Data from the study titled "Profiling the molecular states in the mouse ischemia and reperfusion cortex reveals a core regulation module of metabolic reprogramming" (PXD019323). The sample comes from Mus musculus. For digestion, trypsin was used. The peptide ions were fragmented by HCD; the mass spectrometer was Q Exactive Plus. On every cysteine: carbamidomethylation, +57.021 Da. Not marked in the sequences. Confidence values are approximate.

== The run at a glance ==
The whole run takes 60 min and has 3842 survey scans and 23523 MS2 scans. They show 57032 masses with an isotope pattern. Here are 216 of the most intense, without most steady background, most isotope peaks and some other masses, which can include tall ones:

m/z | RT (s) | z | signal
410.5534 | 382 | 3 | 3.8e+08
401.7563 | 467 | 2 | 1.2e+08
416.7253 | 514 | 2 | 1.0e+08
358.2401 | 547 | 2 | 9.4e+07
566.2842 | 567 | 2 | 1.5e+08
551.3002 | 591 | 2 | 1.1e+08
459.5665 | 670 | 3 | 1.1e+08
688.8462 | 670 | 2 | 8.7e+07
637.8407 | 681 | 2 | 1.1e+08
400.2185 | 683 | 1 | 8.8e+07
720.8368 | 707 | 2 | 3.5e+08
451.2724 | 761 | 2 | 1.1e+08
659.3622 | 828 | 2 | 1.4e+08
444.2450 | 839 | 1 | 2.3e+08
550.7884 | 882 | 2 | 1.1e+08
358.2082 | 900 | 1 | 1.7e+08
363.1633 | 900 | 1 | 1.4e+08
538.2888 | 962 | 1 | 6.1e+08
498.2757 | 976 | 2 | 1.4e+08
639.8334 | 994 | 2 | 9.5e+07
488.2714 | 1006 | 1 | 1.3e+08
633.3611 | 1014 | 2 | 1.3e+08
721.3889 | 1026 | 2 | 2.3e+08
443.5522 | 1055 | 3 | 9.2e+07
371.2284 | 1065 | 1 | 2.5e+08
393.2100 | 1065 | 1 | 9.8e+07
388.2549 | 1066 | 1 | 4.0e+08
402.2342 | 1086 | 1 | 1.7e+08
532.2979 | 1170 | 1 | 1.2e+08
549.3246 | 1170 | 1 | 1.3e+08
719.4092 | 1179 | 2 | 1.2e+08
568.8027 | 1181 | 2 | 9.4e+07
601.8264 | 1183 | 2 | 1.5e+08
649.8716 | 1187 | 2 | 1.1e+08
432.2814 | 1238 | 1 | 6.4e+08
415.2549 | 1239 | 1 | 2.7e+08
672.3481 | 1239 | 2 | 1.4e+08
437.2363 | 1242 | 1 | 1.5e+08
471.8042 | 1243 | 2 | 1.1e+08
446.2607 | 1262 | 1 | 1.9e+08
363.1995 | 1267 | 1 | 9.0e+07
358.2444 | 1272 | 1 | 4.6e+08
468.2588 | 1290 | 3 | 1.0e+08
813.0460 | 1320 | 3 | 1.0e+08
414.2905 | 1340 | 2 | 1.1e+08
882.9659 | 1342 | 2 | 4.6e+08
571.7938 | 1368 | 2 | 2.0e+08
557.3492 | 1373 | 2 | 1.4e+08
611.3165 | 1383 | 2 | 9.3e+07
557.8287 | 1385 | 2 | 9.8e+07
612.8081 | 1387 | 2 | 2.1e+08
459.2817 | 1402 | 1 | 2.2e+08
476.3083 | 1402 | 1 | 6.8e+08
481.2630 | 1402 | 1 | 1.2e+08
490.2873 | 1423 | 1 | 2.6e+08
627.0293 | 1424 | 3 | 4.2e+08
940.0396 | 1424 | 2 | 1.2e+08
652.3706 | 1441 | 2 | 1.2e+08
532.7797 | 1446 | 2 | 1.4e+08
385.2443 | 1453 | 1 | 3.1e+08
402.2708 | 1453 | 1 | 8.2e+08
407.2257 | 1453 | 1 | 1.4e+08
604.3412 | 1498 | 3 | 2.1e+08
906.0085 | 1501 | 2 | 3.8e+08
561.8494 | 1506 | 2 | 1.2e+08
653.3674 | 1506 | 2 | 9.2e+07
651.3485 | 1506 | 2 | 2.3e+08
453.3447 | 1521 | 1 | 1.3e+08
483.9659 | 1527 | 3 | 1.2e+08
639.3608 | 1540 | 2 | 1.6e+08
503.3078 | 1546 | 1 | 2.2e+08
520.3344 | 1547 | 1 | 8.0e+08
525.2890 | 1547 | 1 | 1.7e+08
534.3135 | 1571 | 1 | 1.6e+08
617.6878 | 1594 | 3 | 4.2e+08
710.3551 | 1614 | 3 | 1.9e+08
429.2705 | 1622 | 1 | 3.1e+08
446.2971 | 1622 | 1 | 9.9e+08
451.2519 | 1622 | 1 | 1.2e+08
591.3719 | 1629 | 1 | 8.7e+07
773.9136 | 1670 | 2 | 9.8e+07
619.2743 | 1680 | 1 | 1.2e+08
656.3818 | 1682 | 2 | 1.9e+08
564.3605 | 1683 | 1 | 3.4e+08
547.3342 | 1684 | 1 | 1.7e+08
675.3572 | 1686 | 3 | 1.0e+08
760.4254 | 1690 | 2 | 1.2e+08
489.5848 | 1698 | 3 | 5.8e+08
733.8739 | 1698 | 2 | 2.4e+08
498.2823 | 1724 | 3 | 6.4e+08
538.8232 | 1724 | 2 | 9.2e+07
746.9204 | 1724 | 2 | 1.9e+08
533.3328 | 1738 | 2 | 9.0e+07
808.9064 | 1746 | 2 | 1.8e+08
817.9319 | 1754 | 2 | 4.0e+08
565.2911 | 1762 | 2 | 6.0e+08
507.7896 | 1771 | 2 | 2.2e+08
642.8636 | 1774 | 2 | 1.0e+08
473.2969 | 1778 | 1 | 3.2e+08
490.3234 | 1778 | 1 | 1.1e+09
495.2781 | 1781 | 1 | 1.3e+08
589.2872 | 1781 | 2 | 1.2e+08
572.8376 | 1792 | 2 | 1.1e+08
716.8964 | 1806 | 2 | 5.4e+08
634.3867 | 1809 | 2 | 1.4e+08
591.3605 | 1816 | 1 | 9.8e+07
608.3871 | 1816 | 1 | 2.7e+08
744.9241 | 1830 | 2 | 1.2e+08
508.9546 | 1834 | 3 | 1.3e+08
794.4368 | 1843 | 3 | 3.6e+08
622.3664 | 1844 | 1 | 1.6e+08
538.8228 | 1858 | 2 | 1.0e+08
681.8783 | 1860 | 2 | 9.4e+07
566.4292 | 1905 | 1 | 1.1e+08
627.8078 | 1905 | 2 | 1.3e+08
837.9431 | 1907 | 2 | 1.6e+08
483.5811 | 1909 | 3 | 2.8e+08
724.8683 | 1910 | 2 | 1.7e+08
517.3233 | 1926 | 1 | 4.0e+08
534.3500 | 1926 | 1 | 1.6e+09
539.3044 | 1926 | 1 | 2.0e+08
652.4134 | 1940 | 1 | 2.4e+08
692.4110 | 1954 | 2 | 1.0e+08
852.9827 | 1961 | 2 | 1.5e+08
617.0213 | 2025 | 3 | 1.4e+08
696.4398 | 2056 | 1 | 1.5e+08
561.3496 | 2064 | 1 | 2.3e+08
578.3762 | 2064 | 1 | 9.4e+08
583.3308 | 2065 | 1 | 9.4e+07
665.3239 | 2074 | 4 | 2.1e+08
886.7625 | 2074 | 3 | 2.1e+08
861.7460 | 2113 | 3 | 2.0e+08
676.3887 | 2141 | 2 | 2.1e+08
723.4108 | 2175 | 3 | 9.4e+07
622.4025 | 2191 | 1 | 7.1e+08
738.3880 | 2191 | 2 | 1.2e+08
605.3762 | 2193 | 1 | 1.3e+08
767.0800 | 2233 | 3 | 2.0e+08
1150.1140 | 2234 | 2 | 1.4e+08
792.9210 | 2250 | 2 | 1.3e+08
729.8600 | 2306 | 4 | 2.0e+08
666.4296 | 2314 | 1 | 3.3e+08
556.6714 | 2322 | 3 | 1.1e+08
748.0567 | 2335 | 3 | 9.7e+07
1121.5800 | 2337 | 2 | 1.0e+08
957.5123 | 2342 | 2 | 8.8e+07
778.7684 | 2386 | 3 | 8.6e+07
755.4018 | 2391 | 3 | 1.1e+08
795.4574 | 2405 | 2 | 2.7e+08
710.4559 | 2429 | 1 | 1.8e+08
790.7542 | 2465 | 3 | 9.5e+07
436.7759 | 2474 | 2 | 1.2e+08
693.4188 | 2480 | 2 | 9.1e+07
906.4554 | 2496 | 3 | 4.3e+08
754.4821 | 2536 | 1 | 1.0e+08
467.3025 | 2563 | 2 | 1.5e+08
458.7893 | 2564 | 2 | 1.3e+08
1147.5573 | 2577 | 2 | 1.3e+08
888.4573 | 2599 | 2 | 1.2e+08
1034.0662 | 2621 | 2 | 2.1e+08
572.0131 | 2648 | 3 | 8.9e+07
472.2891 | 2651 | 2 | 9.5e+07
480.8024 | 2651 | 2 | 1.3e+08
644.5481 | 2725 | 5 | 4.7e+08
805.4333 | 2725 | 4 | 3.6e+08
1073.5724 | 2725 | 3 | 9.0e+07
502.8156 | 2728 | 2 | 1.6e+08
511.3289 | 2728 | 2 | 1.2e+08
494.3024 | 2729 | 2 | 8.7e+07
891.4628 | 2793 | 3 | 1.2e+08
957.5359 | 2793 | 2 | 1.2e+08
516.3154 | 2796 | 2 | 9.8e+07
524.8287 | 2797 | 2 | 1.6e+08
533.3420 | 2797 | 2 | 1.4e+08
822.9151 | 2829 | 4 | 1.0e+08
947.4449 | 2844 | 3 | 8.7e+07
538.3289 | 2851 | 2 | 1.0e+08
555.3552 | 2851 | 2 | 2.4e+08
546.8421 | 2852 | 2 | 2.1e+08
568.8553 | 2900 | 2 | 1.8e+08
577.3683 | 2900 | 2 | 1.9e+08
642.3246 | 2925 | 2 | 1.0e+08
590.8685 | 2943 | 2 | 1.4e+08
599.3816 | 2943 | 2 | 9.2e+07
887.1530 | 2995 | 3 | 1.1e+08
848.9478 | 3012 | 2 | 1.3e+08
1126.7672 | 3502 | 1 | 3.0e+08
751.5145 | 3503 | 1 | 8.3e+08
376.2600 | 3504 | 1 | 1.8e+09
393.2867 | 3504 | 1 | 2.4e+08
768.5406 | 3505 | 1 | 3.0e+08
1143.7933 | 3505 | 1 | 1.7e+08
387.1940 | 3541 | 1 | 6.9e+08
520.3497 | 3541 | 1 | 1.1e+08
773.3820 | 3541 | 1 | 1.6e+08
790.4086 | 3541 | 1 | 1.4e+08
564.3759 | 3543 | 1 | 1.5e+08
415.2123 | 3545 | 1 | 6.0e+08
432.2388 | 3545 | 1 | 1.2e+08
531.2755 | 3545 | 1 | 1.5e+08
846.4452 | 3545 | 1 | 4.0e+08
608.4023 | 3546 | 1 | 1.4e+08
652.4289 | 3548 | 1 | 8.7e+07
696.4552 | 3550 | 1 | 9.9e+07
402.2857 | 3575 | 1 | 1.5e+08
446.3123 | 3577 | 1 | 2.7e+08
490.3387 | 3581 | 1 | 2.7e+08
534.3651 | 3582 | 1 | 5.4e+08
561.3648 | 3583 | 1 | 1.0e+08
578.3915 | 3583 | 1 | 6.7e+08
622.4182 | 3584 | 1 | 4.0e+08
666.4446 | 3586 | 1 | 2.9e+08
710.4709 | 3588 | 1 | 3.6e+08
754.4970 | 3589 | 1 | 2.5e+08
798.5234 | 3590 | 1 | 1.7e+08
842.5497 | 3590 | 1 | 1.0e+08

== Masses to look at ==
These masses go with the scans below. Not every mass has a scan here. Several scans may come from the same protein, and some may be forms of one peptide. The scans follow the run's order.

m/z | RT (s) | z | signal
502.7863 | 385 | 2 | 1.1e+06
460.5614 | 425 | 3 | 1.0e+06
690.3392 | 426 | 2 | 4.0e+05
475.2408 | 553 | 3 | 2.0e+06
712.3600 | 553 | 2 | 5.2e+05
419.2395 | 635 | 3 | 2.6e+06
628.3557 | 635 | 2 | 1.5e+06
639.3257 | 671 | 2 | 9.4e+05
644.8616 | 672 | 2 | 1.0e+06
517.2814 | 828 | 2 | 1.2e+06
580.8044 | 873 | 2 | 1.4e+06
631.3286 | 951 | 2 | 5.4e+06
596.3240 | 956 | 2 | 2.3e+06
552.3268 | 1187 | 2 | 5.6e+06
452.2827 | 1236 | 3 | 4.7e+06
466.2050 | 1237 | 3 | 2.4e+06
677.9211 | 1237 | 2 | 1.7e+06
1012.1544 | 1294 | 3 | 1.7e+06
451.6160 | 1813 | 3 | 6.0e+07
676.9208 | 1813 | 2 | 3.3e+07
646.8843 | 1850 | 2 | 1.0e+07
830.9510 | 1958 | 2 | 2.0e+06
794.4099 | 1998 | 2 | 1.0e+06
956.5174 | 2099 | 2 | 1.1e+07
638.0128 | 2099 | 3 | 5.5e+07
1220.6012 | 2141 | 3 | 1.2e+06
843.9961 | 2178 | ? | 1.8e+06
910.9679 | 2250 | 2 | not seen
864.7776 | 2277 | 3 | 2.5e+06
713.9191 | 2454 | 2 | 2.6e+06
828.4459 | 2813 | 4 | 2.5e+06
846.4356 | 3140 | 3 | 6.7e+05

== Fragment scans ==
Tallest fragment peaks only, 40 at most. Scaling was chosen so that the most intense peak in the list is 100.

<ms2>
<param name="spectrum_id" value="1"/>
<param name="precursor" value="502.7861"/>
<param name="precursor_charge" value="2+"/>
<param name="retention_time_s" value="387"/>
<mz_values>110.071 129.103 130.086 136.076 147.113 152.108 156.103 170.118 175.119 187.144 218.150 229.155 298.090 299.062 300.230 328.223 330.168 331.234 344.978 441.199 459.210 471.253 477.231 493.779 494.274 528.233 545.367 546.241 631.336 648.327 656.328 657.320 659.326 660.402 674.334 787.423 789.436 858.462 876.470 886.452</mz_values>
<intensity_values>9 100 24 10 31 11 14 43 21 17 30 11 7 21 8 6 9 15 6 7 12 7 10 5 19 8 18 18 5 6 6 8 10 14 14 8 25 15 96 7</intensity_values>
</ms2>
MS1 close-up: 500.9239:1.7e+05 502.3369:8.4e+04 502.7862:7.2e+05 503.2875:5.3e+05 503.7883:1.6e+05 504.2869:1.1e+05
Candidate: KSEDK(+86.04)LAK 90%
Annotation:
y1 +K: 147.113
y2 +A: 218.150
y3 +L: 331.234
y4 +K(+86.04): 545.367
y6 +ED: 789.436
y7 +S: 876.470
b5: 674.334
b6 +L: 787.423
b7 +A: 858.462
y1-H2O: 129.103
y1-NH3: 130.086
b5-H2O: 656.328
precursor-H2O^2: 493.779
precursor-NH3^2: 494.274
internal K(+86.04)L-CO: 300.230
internal K(+86.04)L: 328.223
internal DK(+86.04): 330.168
internal EDK(+86.04)-H2O: 441.199
internal EDK(+86.04): 459.210
internal SEDK(+86.04): 546.241

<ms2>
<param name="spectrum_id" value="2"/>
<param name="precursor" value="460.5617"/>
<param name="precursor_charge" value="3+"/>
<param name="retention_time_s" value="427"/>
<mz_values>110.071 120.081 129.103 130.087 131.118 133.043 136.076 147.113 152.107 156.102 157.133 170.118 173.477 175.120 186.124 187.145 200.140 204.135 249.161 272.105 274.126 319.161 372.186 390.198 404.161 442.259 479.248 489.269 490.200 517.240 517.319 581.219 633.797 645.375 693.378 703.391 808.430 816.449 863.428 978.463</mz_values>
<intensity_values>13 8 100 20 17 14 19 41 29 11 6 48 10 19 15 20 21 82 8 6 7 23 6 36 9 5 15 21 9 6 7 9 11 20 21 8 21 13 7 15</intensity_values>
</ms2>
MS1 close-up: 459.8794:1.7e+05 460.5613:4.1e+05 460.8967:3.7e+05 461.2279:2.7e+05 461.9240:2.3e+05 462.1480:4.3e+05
Candidate: LCKDCK(+86.04)VADGK 90%
Annotation:
y1 +K: 147.113
y2 +G: 204.135
y3 +D: 319.161
y4 +A: 390.198
y5 +V: 489.269
y6 +K(+86.04): 703.391
y7 +C: 863.428
y8 +D: 978.463
y10^2 +CK: 633.797
b2 +LC: 274.126
b4 +KD: 517.240
y1-H2O: 129.103
y1-NH3: 130.087
y2-H2O: 186.124
y4-H2O: 372.186
internal CKD: 404.161
internal DCK(+86.04): 490.200
imm. C(cam): 133.043

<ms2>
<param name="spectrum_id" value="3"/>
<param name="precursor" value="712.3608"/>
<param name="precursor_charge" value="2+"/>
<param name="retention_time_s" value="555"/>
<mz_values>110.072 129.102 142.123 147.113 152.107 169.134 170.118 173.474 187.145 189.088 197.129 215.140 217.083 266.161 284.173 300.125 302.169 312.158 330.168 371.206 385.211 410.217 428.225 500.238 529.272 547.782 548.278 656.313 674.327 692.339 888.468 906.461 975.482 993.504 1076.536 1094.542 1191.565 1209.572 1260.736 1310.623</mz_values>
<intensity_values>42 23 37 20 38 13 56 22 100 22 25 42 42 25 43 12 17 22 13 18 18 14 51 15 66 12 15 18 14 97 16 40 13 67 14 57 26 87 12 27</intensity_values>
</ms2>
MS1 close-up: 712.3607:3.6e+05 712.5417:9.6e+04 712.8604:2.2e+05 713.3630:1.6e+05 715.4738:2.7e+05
Candidate: LTDTSK(+86.04)YTGSHK 90%
Annotation:
y1 +K: 147.113
y2 +H: 284.173
y3 +S: 371.206
y4 +G: 428.225
y5 +T: 529.272
y6 +Y: 692.339
y7 +K(+86.04): 906.461
y8 +S: 993.504
y9 +T: 1094.542
y9^2: 547.782
y10 +D: 1209.572
y11 +T: 1310.623
b2 +LT: 215.140
b3 +D: 330.168
y1-H2O: 129.102
y2-H2O: 266.161
y4-H2O: 410.217
y6-H2O: 674.327
y7-H2O: 888.468
y8-H2O: 975.482
y9-H2O: 1076.536
y10-H2O: 1191.565
b2-H2O: 197.129
b3-H2O: 312.158
b5-H2O: 500.238
a2: 187.145
a3: 302.169
internal TS: 189.088
internal TD: 217.083
imm. H: 110.072

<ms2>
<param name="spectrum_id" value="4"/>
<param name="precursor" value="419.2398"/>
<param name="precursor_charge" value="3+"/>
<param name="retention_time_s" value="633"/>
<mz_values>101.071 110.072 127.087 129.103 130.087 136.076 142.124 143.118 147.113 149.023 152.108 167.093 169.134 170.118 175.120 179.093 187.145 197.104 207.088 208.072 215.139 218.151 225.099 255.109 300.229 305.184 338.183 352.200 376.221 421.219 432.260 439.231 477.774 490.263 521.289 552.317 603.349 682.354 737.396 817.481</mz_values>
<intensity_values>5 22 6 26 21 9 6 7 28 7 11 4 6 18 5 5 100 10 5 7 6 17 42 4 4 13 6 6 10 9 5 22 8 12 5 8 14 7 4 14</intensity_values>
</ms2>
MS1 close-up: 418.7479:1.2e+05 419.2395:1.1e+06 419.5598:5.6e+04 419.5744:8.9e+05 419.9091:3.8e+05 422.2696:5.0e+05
Candidate: TLSHK(+86.04)LNASAK 90%
Annotation:
y1 +K: 147.113
y2 +A: 218.151
y3 +S: 305.184
y4 +A: 376.221
y5 +N: 490.263
y6 +L: 603.349
y7 +K(+86.04): 817.481
y8^2 +H: 477.774
y9^2 +S: 521.289
b2 +TL: 215.139
b4 +SH: 439.231
y1-H2O: 129.103
y1-NH3: 130.087
b4-H2O: 421.219
a2: 187.145
internal SH-CO: 197.104
internal SH-H2O: 207.088
internal SH: 225.099
internal LSH: 338.183
internal HK(+86.04): 352.200
internal LSHK(+86.04): 552.317
imm. H: 110.072

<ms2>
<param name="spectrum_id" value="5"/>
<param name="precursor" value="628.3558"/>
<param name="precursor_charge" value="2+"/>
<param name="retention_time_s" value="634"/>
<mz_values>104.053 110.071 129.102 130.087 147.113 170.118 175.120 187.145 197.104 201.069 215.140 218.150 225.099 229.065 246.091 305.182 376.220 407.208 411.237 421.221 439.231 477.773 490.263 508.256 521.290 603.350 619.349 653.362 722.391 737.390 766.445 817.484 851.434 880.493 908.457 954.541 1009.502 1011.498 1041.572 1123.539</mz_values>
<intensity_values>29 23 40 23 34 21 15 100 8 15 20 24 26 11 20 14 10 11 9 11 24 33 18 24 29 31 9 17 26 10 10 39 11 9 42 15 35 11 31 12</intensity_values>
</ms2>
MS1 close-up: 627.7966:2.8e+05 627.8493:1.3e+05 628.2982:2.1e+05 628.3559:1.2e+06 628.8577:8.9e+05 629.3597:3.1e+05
The same neutral mass as scan 4, in a different charge state and at about the same time. Shared peaks include that scan's y2, y3, y4, y5, y6, y7, y8^2 and y9^2.
Candidate: TLSHK(+86.04)LNASAK 90%
Annotation:
y1 +K: 147.113
y2 +A: 218.150
y3 +S: 305.182
y4 +A: 376.220
y5 +N: 490.263
y6 +L: 603.350
y7 +K(+86.04): 817.484
y8 +H: 954.541
y8^2: 477.773
y9 +S: 1041.572
y9^2: 521.290
b2 +TL: 215.140
b4 +SH: 439.231
b5 +K(+86.04): 653.362
b6 +L: 766.445
b7 +N: 880.493
y1-H2O: 129.102
y1-NH3: 130.087
b4-H2O: 421.221
a2: 187.145
a4: 411.237
precursor-H2O^2: 619.349
internal SH-CO: 197.104
internal SH: 225.099
imm. H: 110.071

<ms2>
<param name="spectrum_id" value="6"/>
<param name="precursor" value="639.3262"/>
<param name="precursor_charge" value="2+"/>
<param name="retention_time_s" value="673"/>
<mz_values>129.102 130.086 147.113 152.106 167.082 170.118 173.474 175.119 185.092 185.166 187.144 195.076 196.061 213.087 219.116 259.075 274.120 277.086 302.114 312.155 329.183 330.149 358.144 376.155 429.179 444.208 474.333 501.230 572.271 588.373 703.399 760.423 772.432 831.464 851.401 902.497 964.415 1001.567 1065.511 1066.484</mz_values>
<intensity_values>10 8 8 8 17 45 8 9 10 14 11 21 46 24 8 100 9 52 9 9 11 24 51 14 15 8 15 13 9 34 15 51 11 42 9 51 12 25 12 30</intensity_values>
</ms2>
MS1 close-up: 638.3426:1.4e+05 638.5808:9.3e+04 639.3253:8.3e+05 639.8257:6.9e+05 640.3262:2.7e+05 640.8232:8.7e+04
Candidate: EM(+15.99)VAAGDNK(+86.04)IK 90%
Annotation:
y1 +K: 147.113
y3 +K(+86.04)I: 474.333
y4 +N: 588.373
y5 +D: 703.399
y6 +G: 760.423
y7 +A: 831.464
y8 +A: 902.497
y9 +V: 1001.567
b2 +EM(+15.99): 277.086
b3 +V: 376.155
y1-H2O: 129.102
y1-NH3: 130.086
b2-CH4SO: 213.087
b2-H2O: 259.075
b3-CH4SO: 312.155
b3-H2O: 358.144
b4-H2O: 429.179
internal NK(+86.04): 329.183
internal DNK(+86.04): 444.208
internal GDNK(+86.04): 501.230

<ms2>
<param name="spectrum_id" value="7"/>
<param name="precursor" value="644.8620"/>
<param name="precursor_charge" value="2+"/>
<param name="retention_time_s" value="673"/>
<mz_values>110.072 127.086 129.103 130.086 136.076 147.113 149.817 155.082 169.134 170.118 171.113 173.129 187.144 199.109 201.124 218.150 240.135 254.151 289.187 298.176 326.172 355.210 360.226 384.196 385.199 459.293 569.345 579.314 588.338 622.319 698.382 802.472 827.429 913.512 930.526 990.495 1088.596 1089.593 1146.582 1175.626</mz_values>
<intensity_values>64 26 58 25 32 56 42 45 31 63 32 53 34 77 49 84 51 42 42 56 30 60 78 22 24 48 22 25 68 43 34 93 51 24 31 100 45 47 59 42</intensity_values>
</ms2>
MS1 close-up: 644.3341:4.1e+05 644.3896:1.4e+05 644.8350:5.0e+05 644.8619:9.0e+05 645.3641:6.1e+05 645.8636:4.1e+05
Candidate: ISGTQK(+86.04)EVAAAK 90%
Annotation:
y1 +K: 147.113
y2 +A: 218.150
y3 +A: 289.187
y4 +A: 360.226
y5 +V: 459.293
y6 +E: 588.338
y7 +K(+86.04): 802.472
y8 +Q: 930.526
y10 +GT: 1088.596
y11 +S: 1175.626
b2 +IS: 201.124
y1-H2O: 129.103
y1-NH3: 130.086
y11-H2O^2: 579.314
b3-H2O: 240.135
a2: 173.129
internal VA: 171.113
y10 isotope: 1089.593

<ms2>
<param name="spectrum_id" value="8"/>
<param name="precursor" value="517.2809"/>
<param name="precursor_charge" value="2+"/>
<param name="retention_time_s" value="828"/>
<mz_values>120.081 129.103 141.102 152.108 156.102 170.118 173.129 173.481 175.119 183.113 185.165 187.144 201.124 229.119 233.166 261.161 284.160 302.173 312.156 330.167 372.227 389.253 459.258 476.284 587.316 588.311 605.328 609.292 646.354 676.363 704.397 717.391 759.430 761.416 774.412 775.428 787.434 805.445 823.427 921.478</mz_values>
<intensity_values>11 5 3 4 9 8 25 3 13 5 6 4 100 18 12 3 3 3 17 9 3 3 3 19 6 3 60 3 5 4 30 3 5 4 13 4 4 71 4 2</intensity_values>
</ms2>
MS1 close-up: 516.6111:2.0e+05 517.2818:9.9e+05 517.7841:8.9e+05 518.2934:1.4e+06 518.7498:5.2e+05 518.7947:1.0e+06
Candidate: DITVESK(+86.04)R 90%
Annotation:
y1 +R: 175.119
y2 +K(+86.04): 389.253
y3 +S: 476.284
y4 +E: 605.328
y5 +V: 704.397
y6 +T: 805.445
b2 +DI: 229.119
b3 +T: 330.167
y2-NH3: 372.227
y3-NH3: 459.258
y4-H2O: 587.316
y6-H2O: 787.434
b3-H2O: 312.156
a2: 201.124
a3: 302.173

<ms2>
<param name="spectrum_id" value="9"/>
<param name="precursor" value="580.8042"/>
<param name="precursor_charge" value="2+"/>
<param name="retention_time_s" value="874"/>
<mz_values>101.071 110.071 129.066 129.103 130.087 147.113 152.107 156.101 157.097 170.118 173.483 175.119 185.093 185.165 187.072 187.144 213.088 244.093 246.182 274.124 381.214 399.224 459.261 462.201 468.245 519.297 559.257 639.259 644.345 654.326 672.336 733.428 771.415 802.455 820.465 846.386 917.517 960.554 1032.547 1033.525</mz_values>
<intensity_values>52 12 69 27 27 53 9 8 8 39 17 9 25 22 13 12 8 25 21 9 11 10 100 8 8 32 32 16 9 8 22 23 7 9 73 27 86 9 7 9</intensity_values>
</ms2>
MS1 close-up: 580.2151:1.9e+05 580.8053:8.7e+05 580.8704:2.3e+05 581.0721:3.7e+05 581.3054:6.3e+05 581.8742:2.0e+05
Candidate: GADPSK(+86.04)CIVK 90%
Annotation:
y1 +K: 147.113
y2 +V: 246.182
y4 +CI: 519.297
y5 +K(+86.04): 733.428
y6 +S: 820.465
y7 +P: 917.517
y7^2: 459.261
y8 +D: 1032.547
b2 +GA: 129.066
b3 +D: 244.093
y1-H2O: 129.103
y1-NH3: 130.087
y6-H2O: 802.455
a2: 101.071
internal PS-CO: 157.097
internal PS: 185.093
internal AD: 187.072
internal DP: 213.088
internal CI: 274.124
internal PSK(+86.04)-H2O: 381.214
internal PSK(+86.04): 399.224
internal SK(+86.04)C: 462.201
internal PSK(+86.04)C: 559.257
internal PSK(+86.04)CI: 672.336

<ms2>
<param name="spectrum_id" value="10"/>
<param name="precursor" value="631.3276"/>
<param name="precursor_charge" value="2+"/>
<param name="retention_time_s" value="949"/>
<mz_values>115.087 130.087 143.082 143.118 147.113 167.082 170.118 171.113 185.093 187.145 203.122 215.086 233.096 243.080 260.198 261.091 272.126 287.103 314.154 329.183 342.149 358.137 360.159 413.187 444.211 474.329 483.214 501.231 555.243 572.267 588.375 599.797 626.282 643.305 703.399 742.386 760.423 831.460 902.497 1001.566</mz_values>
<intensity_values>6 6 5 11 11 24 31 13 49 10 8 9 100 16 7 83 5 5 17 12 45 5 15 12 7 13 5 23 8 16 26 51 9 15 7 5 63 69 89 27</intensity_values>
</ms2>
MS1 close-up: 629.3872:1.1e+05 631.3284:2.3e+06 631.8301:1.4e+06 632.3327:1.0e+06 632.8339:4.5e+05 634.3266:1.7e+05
Relative to scan 6, this peptide measures about 16.00 Da lighter. The peaks in common include scan 6's y1, y3, y4, y5, y6, y7, y8 and y9. Shifted by that mass: that scan's b2 to 261.091, b3 to 360.159.
Candidate: EMVAAGDNK(+86.04)IK 90%
Annotation:
y1 +K: 147.113
y2 +I: 260.198
y3 +K(+86.04): 474.329
y4 +N: 588.375
y5 +D: 703.399
y6 +G: 760.423
y7 +A: 831.460
y8 +A: 902.497
y9 +V: 1001.566
b2 +EM: 261.091
b3 +V: 360.159
y1-NH3: 130.087
b2-H2O: 243.080
b3-H2O: 342.149
b4-H2O: 413.187
a2: 233.096
internal AA-CO: 115.087
internal AA: 143.082
internal VA-CO: 143.118
internal VA: 171.113
internal NK(+86.04): 329.183
internal AGDN: 358.137
internal DNK(+86.04): 444.211
internal GDNK(+86.04): 501.231

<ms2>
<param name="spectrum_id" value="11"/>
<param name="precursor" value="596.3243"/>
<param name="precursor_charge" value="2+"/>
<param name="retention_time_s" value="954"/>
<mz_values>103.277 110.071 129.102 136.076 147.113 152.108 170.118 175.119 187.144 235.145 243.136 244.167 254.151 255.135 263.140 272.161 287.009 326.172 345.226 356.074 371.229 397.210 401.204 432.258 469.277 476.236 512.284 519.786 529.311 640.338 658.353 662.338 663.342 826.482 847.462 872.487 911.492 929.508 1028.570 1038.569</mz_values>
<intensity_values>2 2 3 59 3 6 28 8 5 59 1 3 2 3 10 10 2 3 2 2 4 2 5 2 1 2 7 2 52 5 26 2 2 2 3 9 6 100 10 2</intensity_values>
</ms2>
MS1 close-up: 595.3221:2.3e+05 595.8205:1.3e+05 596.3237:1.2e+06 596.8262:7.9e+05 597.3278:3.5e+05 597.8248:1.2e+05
Candidate: YVGK(+86.04)EPSGLR 90%
Annotation:
y1 +R: 175.119
y3 +GL: 345.226
y4 +S: 432.258
y5 +P: 529.311
y6 +E: 658.353
y7 +K(+86.04): 872.487
y8 +G: 929.508
y9 +V: 1028.570
b2 +YV: 263.140
b5 +GK(+86.04)E: 663.342
y5-NH3: 512.284
y6-H2O: 640.338
y8-H2O: 911.492
a2: 235.145
internal GK(+86.04)-CO: 244.167
internal GK(+86.04): 272.161
internal VGK(+86.04): 371.229
internal GK(+86.04)E: 401.204
imm. Y: 136.076

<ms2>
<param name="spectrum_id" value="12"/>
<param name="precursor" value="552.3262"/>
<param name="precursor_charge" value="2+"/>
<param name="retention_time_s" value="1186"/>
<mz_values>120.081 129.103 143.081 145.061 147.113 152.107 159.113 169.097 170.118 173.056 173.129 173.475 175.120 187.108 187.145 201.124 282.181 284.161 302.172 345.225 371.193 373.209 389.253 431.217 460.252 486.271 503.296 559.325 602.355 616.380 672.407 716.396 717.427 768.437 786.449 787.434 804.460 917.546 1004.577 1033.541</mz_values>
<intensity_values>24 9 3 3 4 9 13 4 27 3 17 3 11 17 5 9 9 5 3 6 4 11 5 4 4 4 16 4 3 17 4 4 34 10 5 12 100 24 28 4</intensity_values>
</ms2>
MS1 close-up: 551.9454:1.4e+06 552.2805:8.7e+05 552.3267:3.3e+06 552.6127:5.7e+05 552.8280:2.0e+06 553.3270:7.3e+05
Candidate: VSISTLNK(+86.04)R 90%
Annotation:
y1 +R: 175.120
y2 +K(+86.04): 389.253
y3 +N: 503.296
y4 +L: 616.380
y5 +T: 717.427
y6 +S: 804.460
y7 +I: 917.546
y8 +S: 1004.577
b2 +VS: 187.108
y3-NH3: 486.271
y6-H2O: 786.449
y6-NH3: 787.434
b2-H2O: 169.097
b3-H2O: 282.181
a2: 159.113
internal SI-CO: 173.129
internal SI: 201.124
internal IST-H2O: 284.161
internal IST: 302.172

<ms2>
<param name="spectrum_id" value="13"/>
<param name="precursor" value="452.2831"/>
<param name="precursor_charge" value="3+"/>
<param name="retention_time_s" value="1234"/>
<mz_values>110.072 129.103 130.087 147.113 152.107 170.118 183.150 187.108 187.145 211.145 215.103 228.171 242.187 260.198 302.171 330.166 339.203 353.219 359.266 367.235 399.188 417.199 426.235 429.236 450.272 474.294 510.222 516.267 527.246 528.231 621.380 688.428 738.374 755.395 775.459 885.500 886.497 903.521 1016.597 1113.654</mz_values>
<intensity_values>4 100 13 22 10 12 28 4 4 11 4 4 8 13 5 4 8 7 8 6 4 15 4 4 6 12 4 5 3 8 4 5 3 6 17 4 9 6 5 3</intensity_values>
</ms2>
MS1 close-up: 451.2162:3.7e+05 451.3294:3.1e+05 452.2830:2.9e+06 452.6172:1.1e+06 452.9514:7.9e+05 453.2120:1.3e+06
Candidate: IKPLQSK(+86.04)DVLK 90%
Annotation:
y1 +K: 147.113
y2 +L: 260.198
y3 +V: 359.266
y4 +D: 474.294
y5 +K(+86.04): 688.428
y6 +S: 775.459
y7 +Q: 903.521
y8 +L: 1016.597
y9 +P: 1113.654
y10^2 +K: 621.380
b2 +IK: 242.187
y1-H2O: 129.103
y1-NH3: 130.087
y7-H2O: 885.500
y7-NH3: 886.497
internal PLQ: 339.203
internal SK(+86.04)D-H2O: 399.188
internal SK(+86.04)D: 417.199
internal PLQS: 426.235
internal K(+86.04)DV: 429.236
internal SK(+86.04)DV: 516.267
internal PLQSK(+86.04)D: 755.395

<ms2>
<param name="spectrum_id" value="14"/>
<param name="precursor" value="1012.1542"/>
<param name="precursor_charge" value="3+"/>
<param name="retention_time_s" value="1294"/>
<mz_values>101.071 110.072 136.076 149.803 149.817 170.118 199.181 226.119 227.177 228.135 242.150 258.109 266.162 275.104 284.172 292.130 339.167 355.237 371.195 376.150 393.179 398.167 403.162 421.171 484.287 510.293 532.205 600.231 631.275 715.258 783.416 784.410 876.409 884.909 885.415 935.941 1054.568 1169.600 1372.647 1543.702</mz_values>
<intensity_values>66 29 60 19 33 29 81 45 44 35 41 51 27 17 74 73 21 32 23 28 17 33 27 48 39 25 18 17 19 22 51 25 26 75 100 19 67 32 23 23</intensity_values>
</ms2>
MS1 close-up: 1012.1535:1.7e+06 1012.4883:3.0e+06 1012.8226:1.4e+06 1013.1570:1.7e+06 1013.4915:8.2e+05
Candidate: ILQEYQVQYTPQGDSDDGK(+86.04)GNQTVHK 40%
Annotation:
y2 +HK: 284.172
y4 +TV: 484.287
y7 +GNQ: 783.416
y9 +GK(+86.04): 1054.568
y10 +D: 1169.600
y14: 1543.702
y16^2 +PQ: 884.909
b2 +IL: 227.177
b3 +Q: 355.237
y2-H2O: 266.162
y16-NH3^2: 876.409
a2: 199.181
internal PQ: 226.119
internal QV: 228.135
internal LQ: 242.150
internal QE: 258.109
internal YQ: 292.130
internal LQE: 371.195
internal QYT: 393.179
internal PQGD: 398.167
internal QEY-H2O: 403.162
internal QEY: 421.171
internal PQGDSD: 600.231
imm. Q: 101.071
imm. H: 110.072
imm. Y: 136.076
y16^2 isotope: 885.415

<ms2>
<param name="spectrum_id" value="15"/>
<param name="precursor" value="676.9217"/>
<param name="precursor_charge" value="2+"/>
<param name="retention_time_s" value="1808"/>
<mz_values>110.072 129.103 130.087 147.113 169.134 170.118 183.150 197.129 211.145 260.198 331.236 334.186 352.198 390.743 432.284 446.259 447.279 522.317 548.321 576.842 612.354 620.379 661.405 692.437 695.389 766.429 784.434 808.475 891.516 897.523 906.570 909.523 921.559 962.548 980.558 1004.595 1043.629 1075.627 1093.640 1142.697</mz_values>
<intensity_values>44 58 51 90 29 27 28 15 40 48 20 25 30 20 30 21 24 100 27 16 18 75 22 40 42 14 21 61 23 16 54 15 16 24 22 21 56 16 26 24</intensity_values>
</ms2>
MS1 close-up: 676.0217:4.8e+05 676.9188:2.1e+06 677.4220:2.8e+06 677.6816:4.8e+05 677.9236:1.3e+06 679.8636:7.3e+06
Candidate: IPVHK(+86.04)FITALK 90%
Annotation:
y1 +K: 147.113
y2 +L: 260.198
y3 +A: 331.236
y4 +T: 432.284
y6 +FI: 692.437
y7 +K(+86.04): 906.570
y8 +H: 1043.629
y8^2: 522.317
y9 +V: 1142.697
y10^2 +P: 620.379
b2 +IP: 211.145
b5 +VHK(+86.04): 661.405
b6 +F: 808.475
b7 +I: 921.559
b9 +TA: 1093.640
y1-H2O: 129.103
y1-NH3: 130.087
b8-H2O: 1004.595
b9-H2O: 1075.627
a2: 183.150
internal PV-CO: 169.134
internal PV: 197.129
internal PVH: 334.186
internal HK(+86.04): 352.198
internal PVHK(+86.04): 548.321
internal HK(+86.04)FI: 612.354
internal PVHK(+86.04)F: 695.389
imm. H: 110.072

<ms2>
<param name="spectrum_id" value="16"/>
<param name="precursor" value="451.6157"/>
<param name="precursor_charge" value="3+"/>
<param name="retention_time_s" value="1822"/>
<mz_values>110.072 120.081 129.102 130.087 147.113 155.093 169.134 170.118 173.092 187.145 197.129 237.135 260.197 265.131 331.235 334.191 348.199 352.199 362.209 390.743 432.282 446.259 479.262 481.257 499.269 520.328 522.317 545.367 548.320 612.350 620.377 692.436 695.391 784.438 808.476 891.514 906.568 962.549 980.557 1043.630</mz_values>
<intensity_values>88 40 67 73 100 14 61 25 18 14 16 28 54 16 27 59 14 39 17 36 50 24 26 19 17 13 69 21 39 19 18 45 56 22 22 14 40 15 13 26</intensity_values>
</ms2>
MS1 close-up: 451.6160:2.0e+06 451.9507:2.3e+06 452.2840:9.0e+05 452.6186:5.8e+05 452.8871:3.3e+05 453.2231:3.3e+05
Same neutral mass as scan 15, in a different charge state and at about the same time. Recurring here: scan 15's y2, y3, y4, y6, y7, y8, y8^2 and y10^2.
Candidate: IPVHK(+86.04)FITALK 90%
Annotation:
y1 +K: 147.113
y2 +L: 260.197
y3 +A: 331.235
y4 +T: 432.282
y5 +I: 545.367
y6 +F: 692.436
y7 +K(+86.04): 906.568
y8 +H: 1043.630
y8^2: 522.317
y10^2 +PV: 620.377
b6: 808.476
y1-H2O: 129.102
y1-NH3: 130.087
internal PV-CO: 169.134
internal TA: 173.092
internal PV: 197.129
internal VH: 237.135
internal PVH: 334.191
internal HK(+86.04): 352.199
internal K(+86.04)F: 362.209
internal HK(+86.04)F: 499.269
internal PVHK(+86.04): 548.320
internal HK(+86.04)FI: 612.350
internal PVHK(+86.04)F: 695.391
imm. H: 110.072
imm. F: 120.081

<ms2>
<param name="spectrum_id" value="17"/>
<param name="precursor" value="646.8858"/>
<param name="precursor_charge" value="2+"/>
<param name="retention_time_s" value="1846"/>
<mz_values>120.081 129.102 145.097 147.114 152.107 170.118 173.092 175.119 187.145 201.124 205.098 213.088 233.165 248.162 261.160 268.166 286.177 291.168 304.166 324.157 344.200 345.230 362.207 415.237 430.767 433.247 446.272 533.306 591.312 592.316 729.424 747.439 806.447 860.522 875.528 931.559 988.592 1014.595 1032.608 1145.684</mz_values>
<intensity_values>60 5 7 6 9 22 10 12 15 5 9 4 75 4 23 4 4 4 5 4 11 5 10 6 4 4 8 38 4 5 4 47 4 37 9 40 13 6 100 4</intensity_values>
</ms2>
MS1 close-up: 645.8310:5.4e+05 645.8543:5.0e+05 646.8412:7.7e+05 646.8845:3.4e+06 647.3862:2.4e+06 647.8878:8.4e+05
Candidate: FITALK(+86.04)STGLR 90%
Annotation:
y1 +R: 175.119
y4 +TGL: 446.272
y5 +S: 533.306
y6 +K(+86.04): 747.439
y7 +L: 860.522
y7^2: 430.767
y8 +A: 931.559
y9 +T: 1032.608
y10 +I: 1145.684
b2 +FI: 261.160
b3 +T: 362.207
b4 +A: 433.247
y6-H2O: 729.424
y9-H2O: 1014.595
b3-H2O: 344.200
b4-H2O: 415.237
a2: 233.165
internal TA-CO: 145.097
internal TA: 173.092
internal ITA-H2O: 268.166
internal ITA: 286.177
imm. F: 120.081

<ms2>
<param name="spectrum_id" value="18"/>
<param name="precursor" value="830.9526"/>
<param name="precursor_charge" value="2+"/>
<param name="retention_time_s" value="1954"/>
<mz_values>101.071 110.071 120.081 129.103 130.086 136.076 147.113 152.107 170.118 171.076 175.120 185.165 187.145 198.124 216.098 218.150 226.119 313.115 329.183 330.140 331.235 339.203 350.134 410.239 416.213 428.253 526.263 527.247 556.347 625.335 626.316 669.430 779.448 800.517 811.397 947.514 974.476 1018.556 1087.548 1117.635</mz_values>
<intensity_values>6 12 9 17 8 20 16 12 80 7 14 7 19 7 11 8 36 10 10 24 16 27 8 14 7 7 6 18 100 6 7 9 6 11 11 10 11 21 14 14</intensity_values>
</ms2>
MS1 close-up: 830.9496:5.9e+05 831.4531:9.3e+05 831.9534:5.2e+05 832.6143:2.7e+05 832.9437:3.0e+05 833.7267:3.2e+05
Candidate: QSGGK(+86.04)VADYIPQLAK 90%
Annotation:
y1 +K: 147.113
y2 +A: 218.150
y3 +L: 331.235
y5 +PQ: 556.347
y6 +I: 669.430
y8 +DY: 947.514
y9 +A: 1018.556
y10 +V: 1117.635
b2 +QS: 216.098
b4 +GG: 330.140
y1-H2O: 129.103
y1-NH3: 130.086
b4-NH3: 313.115
b5-H2O: 526.263
b5-NH3: 527.247
b6-H2O: 625.335
b6-NH3: 626.316
b8-H2O: 811.397
b10-H2O: 1087.548
a1: 101.071
internal PQ-CO: 198.124
internal PQ: 226.119
internal GGK(+86.04): 329.183
internal IPQ: 339.203
internal ADY: 350.134
internal PQLA: 410.239
internal SGGK(+86.04): 416.213
internal GGK(+86.04)V: 428.253
imm. Y: 136.076

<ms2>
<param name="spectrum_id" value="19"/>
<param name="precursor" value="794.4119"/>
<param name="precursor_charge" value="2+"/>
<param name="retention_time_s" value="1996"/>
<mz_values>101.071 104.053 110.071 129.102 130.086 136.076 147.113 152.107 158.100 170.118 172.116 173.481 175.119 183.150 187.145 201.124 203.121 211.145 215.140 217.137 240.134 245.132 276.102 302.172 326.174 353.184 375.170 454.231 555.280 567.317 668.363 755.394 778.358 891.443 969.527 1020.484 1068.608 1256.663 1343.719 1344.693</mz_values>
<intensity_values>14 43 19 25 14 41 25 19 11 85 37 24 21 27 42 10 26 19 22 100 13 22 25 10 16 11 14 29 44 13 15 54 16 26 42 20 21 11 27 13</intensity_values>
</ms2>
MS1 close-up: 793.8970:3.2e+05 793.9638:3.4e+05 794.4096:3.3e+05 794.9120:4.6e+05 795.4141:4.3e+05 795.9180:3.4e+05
Candidate: MLSGMVK(+86.04)SITGSYK 90%
Annotation:
y1 +K: 147.113
y4 +GSY: 454.231
y5 +T: 555.280
y6 +I: 668.363
y7 +S: 755.394
y8 +K(+86.04): 969.527
y11 +GMV: 1256.663
b2 +ML: 245.132
y1-H2O: 129.102
y1-NH3: 130.086
a2: 217.137
internal IT-CO: 187.145
internal LS: 201.124
internal IT: 215.140
internal SGM: 276.102
internal K(+86.04)S: 302.172
internal SGMV: 375.170
imm. M: 104.053
imm. Y: 136.076

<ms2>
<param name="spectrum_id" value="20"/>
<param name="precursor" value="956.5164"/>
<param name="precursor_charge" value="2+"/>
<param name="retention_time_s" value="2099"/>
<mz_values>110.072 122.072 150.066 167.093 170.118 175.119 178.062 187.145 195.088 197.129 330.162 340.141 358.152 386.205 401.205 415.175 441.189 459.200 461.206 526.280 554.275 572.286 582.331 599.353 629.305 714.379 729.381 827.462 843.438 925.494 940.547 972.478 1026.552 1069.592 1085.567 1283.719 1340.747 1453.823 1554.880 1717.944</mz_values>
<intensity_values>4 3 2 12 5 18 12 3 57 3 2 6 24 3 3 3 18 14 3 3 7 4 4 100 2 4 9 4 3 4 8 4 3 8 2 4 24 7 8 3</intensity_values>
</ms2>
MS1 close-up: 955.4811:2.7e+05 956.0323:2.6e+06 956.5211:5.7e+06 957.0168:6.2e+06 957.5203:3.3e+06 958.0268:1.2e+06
Candidate: GHYTIGK(+86.04)EIIDPVLDR 90%
Annotation:
y1 +R: 175.119
y5: 599.353
y6 +D: 714.379
y7 +I: 827.462
y8 +I: 940.547
y9 +E: 1069.592
y10 +K(+86.04): 1283.719
y11 +G: 1340.747
y12 +I: 1453.823
y13 +T: 1554.880
y14 +Y: 1717.944
b2 +GH: 195.088
b3 +Y: 358.152
b4 +T: 459.200
b5 +I: 572.286
b6 +G: 629.305
b7 +K(+86.04): 843.438
b8 +E: 972.478
b9 +I: 1085.567
y3-NH3: 386.205
y5-NH3: 582.331
b3-H2O: 340.141
b4-H2O: 441.189
b5-H2O: 554.275
a2: 167.093
internal PV: 197.129
internal GK(+86.04)E: 401.205
imm. H: 110.072

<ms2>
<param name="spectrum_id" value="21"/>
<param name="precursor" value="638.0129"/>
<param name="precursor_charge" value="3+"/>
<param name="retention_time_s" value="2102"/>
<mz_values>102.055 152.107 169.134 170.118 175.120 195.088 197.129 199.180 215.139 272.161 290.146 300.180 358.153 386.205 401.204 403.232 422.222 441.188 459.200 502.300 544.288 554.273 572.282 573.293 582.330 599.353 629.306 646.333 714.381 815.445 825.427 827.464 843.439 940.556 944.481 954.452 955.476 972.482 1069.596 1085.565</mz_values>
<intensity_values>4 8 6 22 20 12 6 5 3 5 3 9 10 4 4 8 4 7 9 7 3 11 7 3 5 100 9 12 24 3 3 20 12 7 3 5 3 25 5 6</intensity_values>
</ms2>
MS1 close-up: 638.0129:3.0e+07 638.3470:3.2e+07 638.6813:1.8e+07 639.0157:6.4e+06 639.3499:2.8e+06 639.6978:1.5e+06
Same neutral mass as scan 20, at another charge and at about the same time. Shared peaks include scan 20's b8, b9, y1, y5, y6, y7, y8 and y9.
Candidate: GHYTIGK(+86.04)EIIDPVLDR 90%
Annotation:
y1 +R: 175.120
y2 +D: 290.146
y3 +L: 403.232
y4 +V: 502.300
y5 +P: 599.353
y5^2: 300.180
y6 +D: 714.381
y7 +I: 827.464
y8 +I: 940.556
y9 +E: 1069.596
b2 +GH: 195.088
b3 +Y: 358.153
b4 +T: 459.200
b5 +I: 572.282
b6 +G: 629.306
b7 +K(+86.04): 843.439
b7^2: 422.222
b8 +E: 972.482
b9 +I: 1085.565
y3-NH3: 386.205
y5-NH3: 582.330
b4-H2O: 441.188
b5-H2O: 554.273
b7-H2O: 825.427
a5: 544.288
a7: 815.445
a8: 944.481
internal PV-CO: 169.134
internal PV: 197.129
internal TI: 215.139
internal GK(+86.04): 272.161
internal GK(+86.04)E: 401.204
imm. E: 102.055

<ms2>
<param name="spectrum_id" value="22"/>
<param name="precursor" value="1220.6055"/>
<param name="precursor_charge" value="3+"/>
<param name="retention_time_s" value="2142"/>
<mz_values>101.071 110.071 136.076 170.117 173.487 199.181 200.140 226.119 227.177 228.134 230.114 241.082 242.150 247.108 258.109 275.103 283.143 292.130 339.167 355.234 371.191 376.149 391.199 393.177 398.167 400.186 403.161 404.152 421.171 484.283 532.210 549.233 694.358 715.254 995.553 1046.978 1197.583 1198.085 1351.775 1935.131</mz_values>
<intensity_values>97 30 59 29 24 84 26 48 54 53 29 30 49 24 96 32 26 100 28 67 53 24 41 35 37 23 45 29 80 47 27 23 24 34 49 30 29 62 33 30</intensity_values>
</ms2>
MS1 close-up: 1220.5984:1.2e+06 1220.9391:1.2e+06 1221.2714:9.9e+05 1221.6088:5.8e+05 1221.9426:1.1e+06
Candidate: ILQEYQVQYTPQGDSDDGKGNQTVHK(+86.04)NLDGLL 40%
Annotation:
y8: 995.553
y22^2: 1197.583
b2 +IL: 227.177
b3 +Q: 355.234
b4 +E: 484.283
a2: 199.181
internal PQG: 283.143
internal LQE: 371.191
internal YQV: 391.199
internal QYT: 393.177
internal PQGD: 398.167
internal NLDG: 400.186
internal QEY-H2O: 403.161
internal QEY: 421.171
internal QEYQ: 549.233
imm. Q: 101.071
imm. H: 110.071
imm. Y: 136.076
y22^2 isotope: 1198.085

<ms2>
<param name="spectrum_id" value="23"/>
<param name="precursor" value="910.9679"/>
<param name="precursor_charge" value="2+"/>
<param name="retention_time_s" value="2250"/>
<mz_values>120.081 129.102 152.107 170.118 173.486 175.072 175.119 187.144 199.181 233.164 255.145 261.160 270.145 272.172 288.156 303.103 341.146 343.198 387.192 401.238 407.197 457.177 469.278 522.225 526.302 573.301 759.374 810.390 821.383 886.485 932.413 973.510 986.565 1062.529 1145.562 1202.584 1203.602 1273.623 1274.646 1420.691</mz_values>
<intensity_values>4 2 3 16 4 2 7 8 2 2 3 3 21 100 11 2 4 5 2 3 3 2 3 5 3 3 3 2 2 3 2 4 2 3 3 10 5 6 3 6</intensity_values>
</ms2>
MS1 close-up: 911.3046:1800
Candidate: SSIIFAGGDK(+86.04)WSVDPR 90%
Annotation:
y1 +R: 175.119
y2 +P: 272.172
y5 +SVD: 573.301
y6 +W: 759.374
y7 +K(+86.04): 973.510
y9 +GD: 1145.562
y10 +G: 1202.584
y11 +A: 1273.623
y12 +F: 1420.691
b2 +SS: 175.072
b3 +I: 288.156
b4 +I: 401.238
y2-NH3: 255.145
b3-H2O: 270.145
internal IF-CO: 233.164
internal IF: 261.160
imm. F: 120.081

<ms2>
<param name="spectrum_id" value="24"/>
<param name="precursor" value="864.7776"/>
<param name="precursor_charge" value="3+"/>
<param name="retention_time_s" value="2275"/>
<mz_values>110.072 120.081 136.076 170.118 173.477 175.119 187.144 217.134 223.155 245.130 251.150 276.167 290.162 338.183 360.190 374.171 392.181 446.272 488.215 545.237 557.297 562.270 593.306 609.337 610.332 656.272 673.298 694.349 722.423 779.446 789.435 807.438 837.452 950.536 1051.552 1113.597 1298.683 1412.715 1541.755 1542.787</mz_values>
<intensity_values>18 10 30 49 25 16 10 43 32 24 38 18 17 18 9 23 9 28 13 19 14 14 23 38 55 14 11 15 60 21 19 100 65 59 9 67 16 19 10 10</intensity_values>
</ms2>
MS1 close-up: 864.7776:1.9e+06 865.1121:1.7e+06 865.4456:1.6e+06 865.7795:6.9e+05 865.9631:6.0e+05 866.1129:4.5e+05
Candidate: HISPSAK(+86.04)PFENGQYLDIYGITR 90%
Annotation:
y1 +R: 175.119
y2 +T: 276.167
y4 +GI: 446.272
y5 +Y: 609.337
y6 +I: 722.423
y7 +D: 837.452
y8 +L: 950.536
y9 +Y: 1113.597
y9^2: 557.297
y11 +GQ: 1298.683
y12 +N: 1412.715
y13 +E: 1541.755
b2 +HI: 251.150
b3 +S: 338.183
b6 +PSA: 593.306
b7 +K(+86.04): 807.438
b9 +PF: 1051.552
b7-H2O: 789.435
a2: 223.155
a7: 779.446
internal PF-CO: 217.134
internal PF: 245.130
internal PFE: 374.171
internal YLD: 392.181
internal PFEN: 488.215
internal PFENG: 545.237
internal PFENGQ: 673.298
imm. H: 110.072
imm. F: 120.081
imm. Y: 136.076

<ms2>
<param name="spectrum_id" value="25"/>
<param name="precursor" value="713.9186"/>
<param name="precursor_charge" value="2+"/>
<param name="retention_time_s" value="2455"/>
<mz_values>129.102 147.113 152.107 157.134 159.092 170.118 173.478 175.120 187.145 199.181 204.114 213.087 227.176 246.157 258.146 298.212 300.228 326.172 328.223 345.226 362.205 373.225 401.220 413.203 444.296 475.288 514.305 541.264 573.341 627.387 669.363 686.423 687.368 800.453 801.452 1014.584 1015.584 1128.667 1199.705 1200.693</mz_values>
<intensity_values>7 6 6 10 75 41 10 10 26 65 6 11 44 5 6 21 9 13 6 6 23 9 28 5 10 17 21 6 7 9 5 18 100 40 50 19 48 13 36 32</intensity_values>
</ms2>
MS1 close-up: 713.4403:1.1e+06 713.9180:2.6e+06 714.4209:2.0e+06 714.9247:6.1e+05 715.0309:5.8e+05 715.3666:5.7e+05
Candidate: ILWK(+86.04)IPDISQK 90%
Annotation:
y1 +K: 147.113
y3 +SQ: 362.205
y4 +I: 475.288
y6 +PD: 687.368
y7 +I: 800.453
y8 +K(+86.04): 1014.584
b2 +IL: 227.176
b4 +WK(+86.04): 627.387
y1-H2O: 129.102
y2-NH3: 258.146
y6-H2O: 669.363
a2: 199.181
internal PD: 213.087
internal K(+86.04)I-CO: 300.228
internal IPD: 326.172
internal K(+86.04)I: 328.223
internal WK(+86.04)-CO: 373.225
internal WK(+86.04): 401.220
internal PDIS: 413.203
internal LWK(+86.04): 514.305
internal PDISQ: 541.264
imm. W: 159.092

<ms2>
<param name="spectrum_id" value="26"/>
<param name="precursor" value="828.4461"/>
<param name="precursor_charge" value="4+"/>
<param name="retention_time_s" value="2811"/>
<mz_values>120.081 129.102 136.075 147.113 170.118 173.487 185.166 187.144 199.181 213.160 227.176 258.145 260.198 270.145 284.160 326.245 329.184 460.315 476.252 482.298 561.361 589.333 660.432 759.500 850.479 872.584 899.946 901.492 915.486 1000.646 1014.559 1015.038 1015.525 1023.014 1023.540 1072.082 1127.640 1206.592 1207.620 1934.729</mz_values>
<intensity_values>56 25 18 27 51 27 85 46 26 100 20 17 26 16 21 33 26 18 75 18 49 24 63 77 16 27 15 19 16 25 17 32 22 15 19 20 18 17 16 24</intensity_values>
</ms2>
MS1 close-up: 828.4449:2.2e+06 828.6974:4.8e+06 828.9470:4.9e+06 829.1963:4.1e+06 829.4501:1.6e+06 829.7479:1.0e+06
Candidate: FNK(+86.04)LFLNEDDKPHNPMVNAGAIVVTSLIK 40%
Annotation:
y1 +K: 147.113
y2 +I: 260.198
y3^2 +L: 187.144
y4 +S: 460.315
y5 +T: 561.361
y6 +V: 660.432
y7 +V: 759.500
y8 +I: 872.584
y10 +GA: 1000.646
b3 +FNK(+86.04): 476.252
b4 +L: 589.333
b14^2: 899.946
y1-H2O: 129.102
internal IV-CO: 185.166
internal LI-CO: 199.181
internal IV: 213.160
internal LI: 227.176
internal NK(+86.04): 329.184
imm. F: 120.081

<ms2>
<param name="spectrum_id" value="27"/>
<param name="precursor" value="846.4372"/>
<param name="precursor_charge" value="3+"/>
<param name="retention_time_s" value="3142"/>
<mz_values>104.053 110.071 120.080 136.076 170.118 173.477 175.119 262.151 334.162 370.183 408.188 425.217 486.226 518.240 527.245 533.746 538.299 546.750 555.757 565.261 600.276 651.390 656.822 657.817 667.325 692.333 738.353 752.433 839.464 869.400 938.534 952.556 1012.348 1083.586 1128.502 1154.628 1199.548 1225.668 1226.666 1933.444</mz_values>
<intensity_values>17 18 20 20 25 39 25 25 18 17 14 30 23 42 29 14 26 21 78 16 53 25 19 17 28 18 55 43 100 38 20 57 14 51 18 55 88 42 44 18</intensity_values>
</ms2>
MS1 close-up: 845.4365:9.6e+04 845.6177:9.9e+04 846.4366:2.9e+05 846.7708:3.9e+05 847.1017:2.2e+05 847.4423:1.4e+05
Candidate: HSNNK(+86.04)AMTTGAIAAMLSTILYSR 90%
Annotation:
y1 +R: 175.119
y2 +S: 262.151
y3 +Y: 425.217
y4 +L: 538.299
y5 +I: 651.390
y6 +T: 752.433
y7 +S: 839.464
y8 +L: 952.556
y9 +M: 1083.586
y10 +A: 1154.628
y11 +A: 1225.668
b5: 667.325
b5^2: 334.162
b6 +A: 738.353
b7 +M: 869.400
b10 +TTG: 1128.502
b11 +A: 1199.548
b11^2: 600.276
b12^2 +I: 656.822
b13^2 +A: 692.333
y3-NH3: 408.188
b9-H2O^2: 527.245
b10-H2O^2: 555.757
imm. M: 104.053
imm. H: 110.071
imm. Y: 136.076
y11 isotope: 1226.666

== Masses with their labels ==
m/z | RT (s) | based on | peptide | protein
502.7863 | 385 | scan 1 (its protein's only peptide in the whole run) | KSEDK(+86.04)LAK | Cops5 (rests on one peptide)
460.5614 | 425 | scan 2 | LCKDCK(+86.04)VADGK | Tppp3
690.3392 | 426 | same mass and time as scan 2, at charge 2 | LCKDCK(+86.04)VADGK | Tppp3
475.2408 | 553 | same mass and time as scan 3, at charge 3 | LTDTSK(+86.04)YTGSHK | Tppp3
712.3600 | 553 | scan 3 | LTDTSK(+86.04)YTGSHK | Tppp3
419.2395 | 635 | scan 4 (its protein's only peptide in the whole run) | TLSHK(+86.04)LNASAK | Cnksr2 (rests on one peptide)
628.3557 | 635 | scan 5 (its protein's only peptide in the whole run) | TLSHK(+86.04)LNASAK | Cnksr2 (rests on one peptide)
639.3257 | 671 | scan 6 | EM(+15.99)VAAGDNK(+86.04)IK | Gls
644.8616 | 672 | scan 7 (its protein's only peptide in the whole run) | ISGTQK(+86.04)EVAAAK | Tdrkh (rests on one peptide)
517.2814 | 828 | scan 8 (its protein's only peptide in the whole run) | DITVESK(+86.04)R | Tsnax (rests on one peptide)
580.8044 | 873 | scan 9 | GADPSK(+86.04)CIVK | Sgip1
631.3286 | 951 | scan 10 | EMVAAGDNK(+86.04)IK | Gls
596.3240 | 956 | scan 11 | YVGK(+86.04)EPSGLR | Gls
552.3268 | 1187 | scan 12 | VSISTLNK(+86.04)R | Negr1
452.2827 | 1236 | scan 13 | IKPLQSK(+86.04)DVLK | Sgip1
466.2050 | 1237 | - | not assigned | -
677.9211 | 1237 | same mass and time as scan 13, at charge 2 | IKPLQSK(+86.04)DVLK | Sgip1
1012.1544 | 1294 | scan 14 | ILQEYQVQYTPQGDSDDGK(+86.04)GNQTVHK (only a guess) | Gls, if the peptide is right
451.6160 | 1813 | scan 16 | IPVHK(+86.04)FITALK | Gls
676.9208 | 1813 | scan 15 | IPVHK(+86.04)FITALK | Gls
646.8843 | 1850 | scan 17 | FITALK(+86.04)STGLR | Gls
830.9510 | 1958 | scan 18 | QSGGK(+86.04)VADYIPQLAK | Gls
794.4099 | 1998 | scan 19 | MLSGMVK(+86.04)SITGSYK | Kars1
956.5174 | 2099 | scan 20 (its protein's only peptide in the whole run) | GHYTIGK(+86.04)EIIDPVLDR | Tuba4a (rests on one peptide)
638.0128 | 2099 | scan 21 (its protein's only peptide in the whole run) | GHYTIGK(+86.04)EIIDPVLDR | Tuba4a (rests on one peptide)
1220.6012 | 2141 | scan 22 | ILQEYQVQYTPQGDSDDGKGNQTVHK(+86.04)NLDGLL (only a guess) | Gls, if the peptide is right
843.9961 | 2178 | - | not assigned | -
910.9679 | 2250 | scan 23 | SSIIFAGGDK(+86.04)WSVDPR | Negr1
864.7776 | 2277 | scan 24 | HISPSAK(+86.04)PFENGQYLDIYGITR | Negr1
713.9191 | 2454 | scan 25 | ILWK(+86.04)IPDISQK | Sgip1
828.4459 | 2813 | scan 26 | FNK(+86.04)LFLNEDDKPHNPMVNAGAIVVTSLIK (only a guess) | Gls, if the peptide is right
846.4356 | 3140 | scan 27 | HSNNK(+86.04)AMTTGAIAAMLSTILYSR | Psmb1

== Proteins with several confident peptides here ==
- Scans 2 and 3: 2 peptides of Tubulin polymerization-promoting protein family member 3 (Tppp3, Q9CRB6). These scans cover residues 38-48 and 125-136 of its 176 residues.
- Scans 6, 10, 11, 15, 16, 17 and 18: 5 peptides of Glutaminase kidney isoform, mitochondrial (Gls, D3Z7P3). These scans cover residues 127-137, 159-174, 246-260 and 313-322 of its 674 residues. Scans 14, 22 and 26 may belong here too.
- Scans 9, 13 and 25: 3 peptides of SH3-containing GRB2-like protein 3-interacting protein 1 (Sgip1, Q8VD37). These scans cover residues 121-131, 554-563 and 730-740 of its 806 residues.
- Scans 12, 23 and 24: 3 peptides of Neuronal growth regulator 1 (Negr1, Q80Z24). These scans cover residues 69-93 and 168-189 of its 348 residues.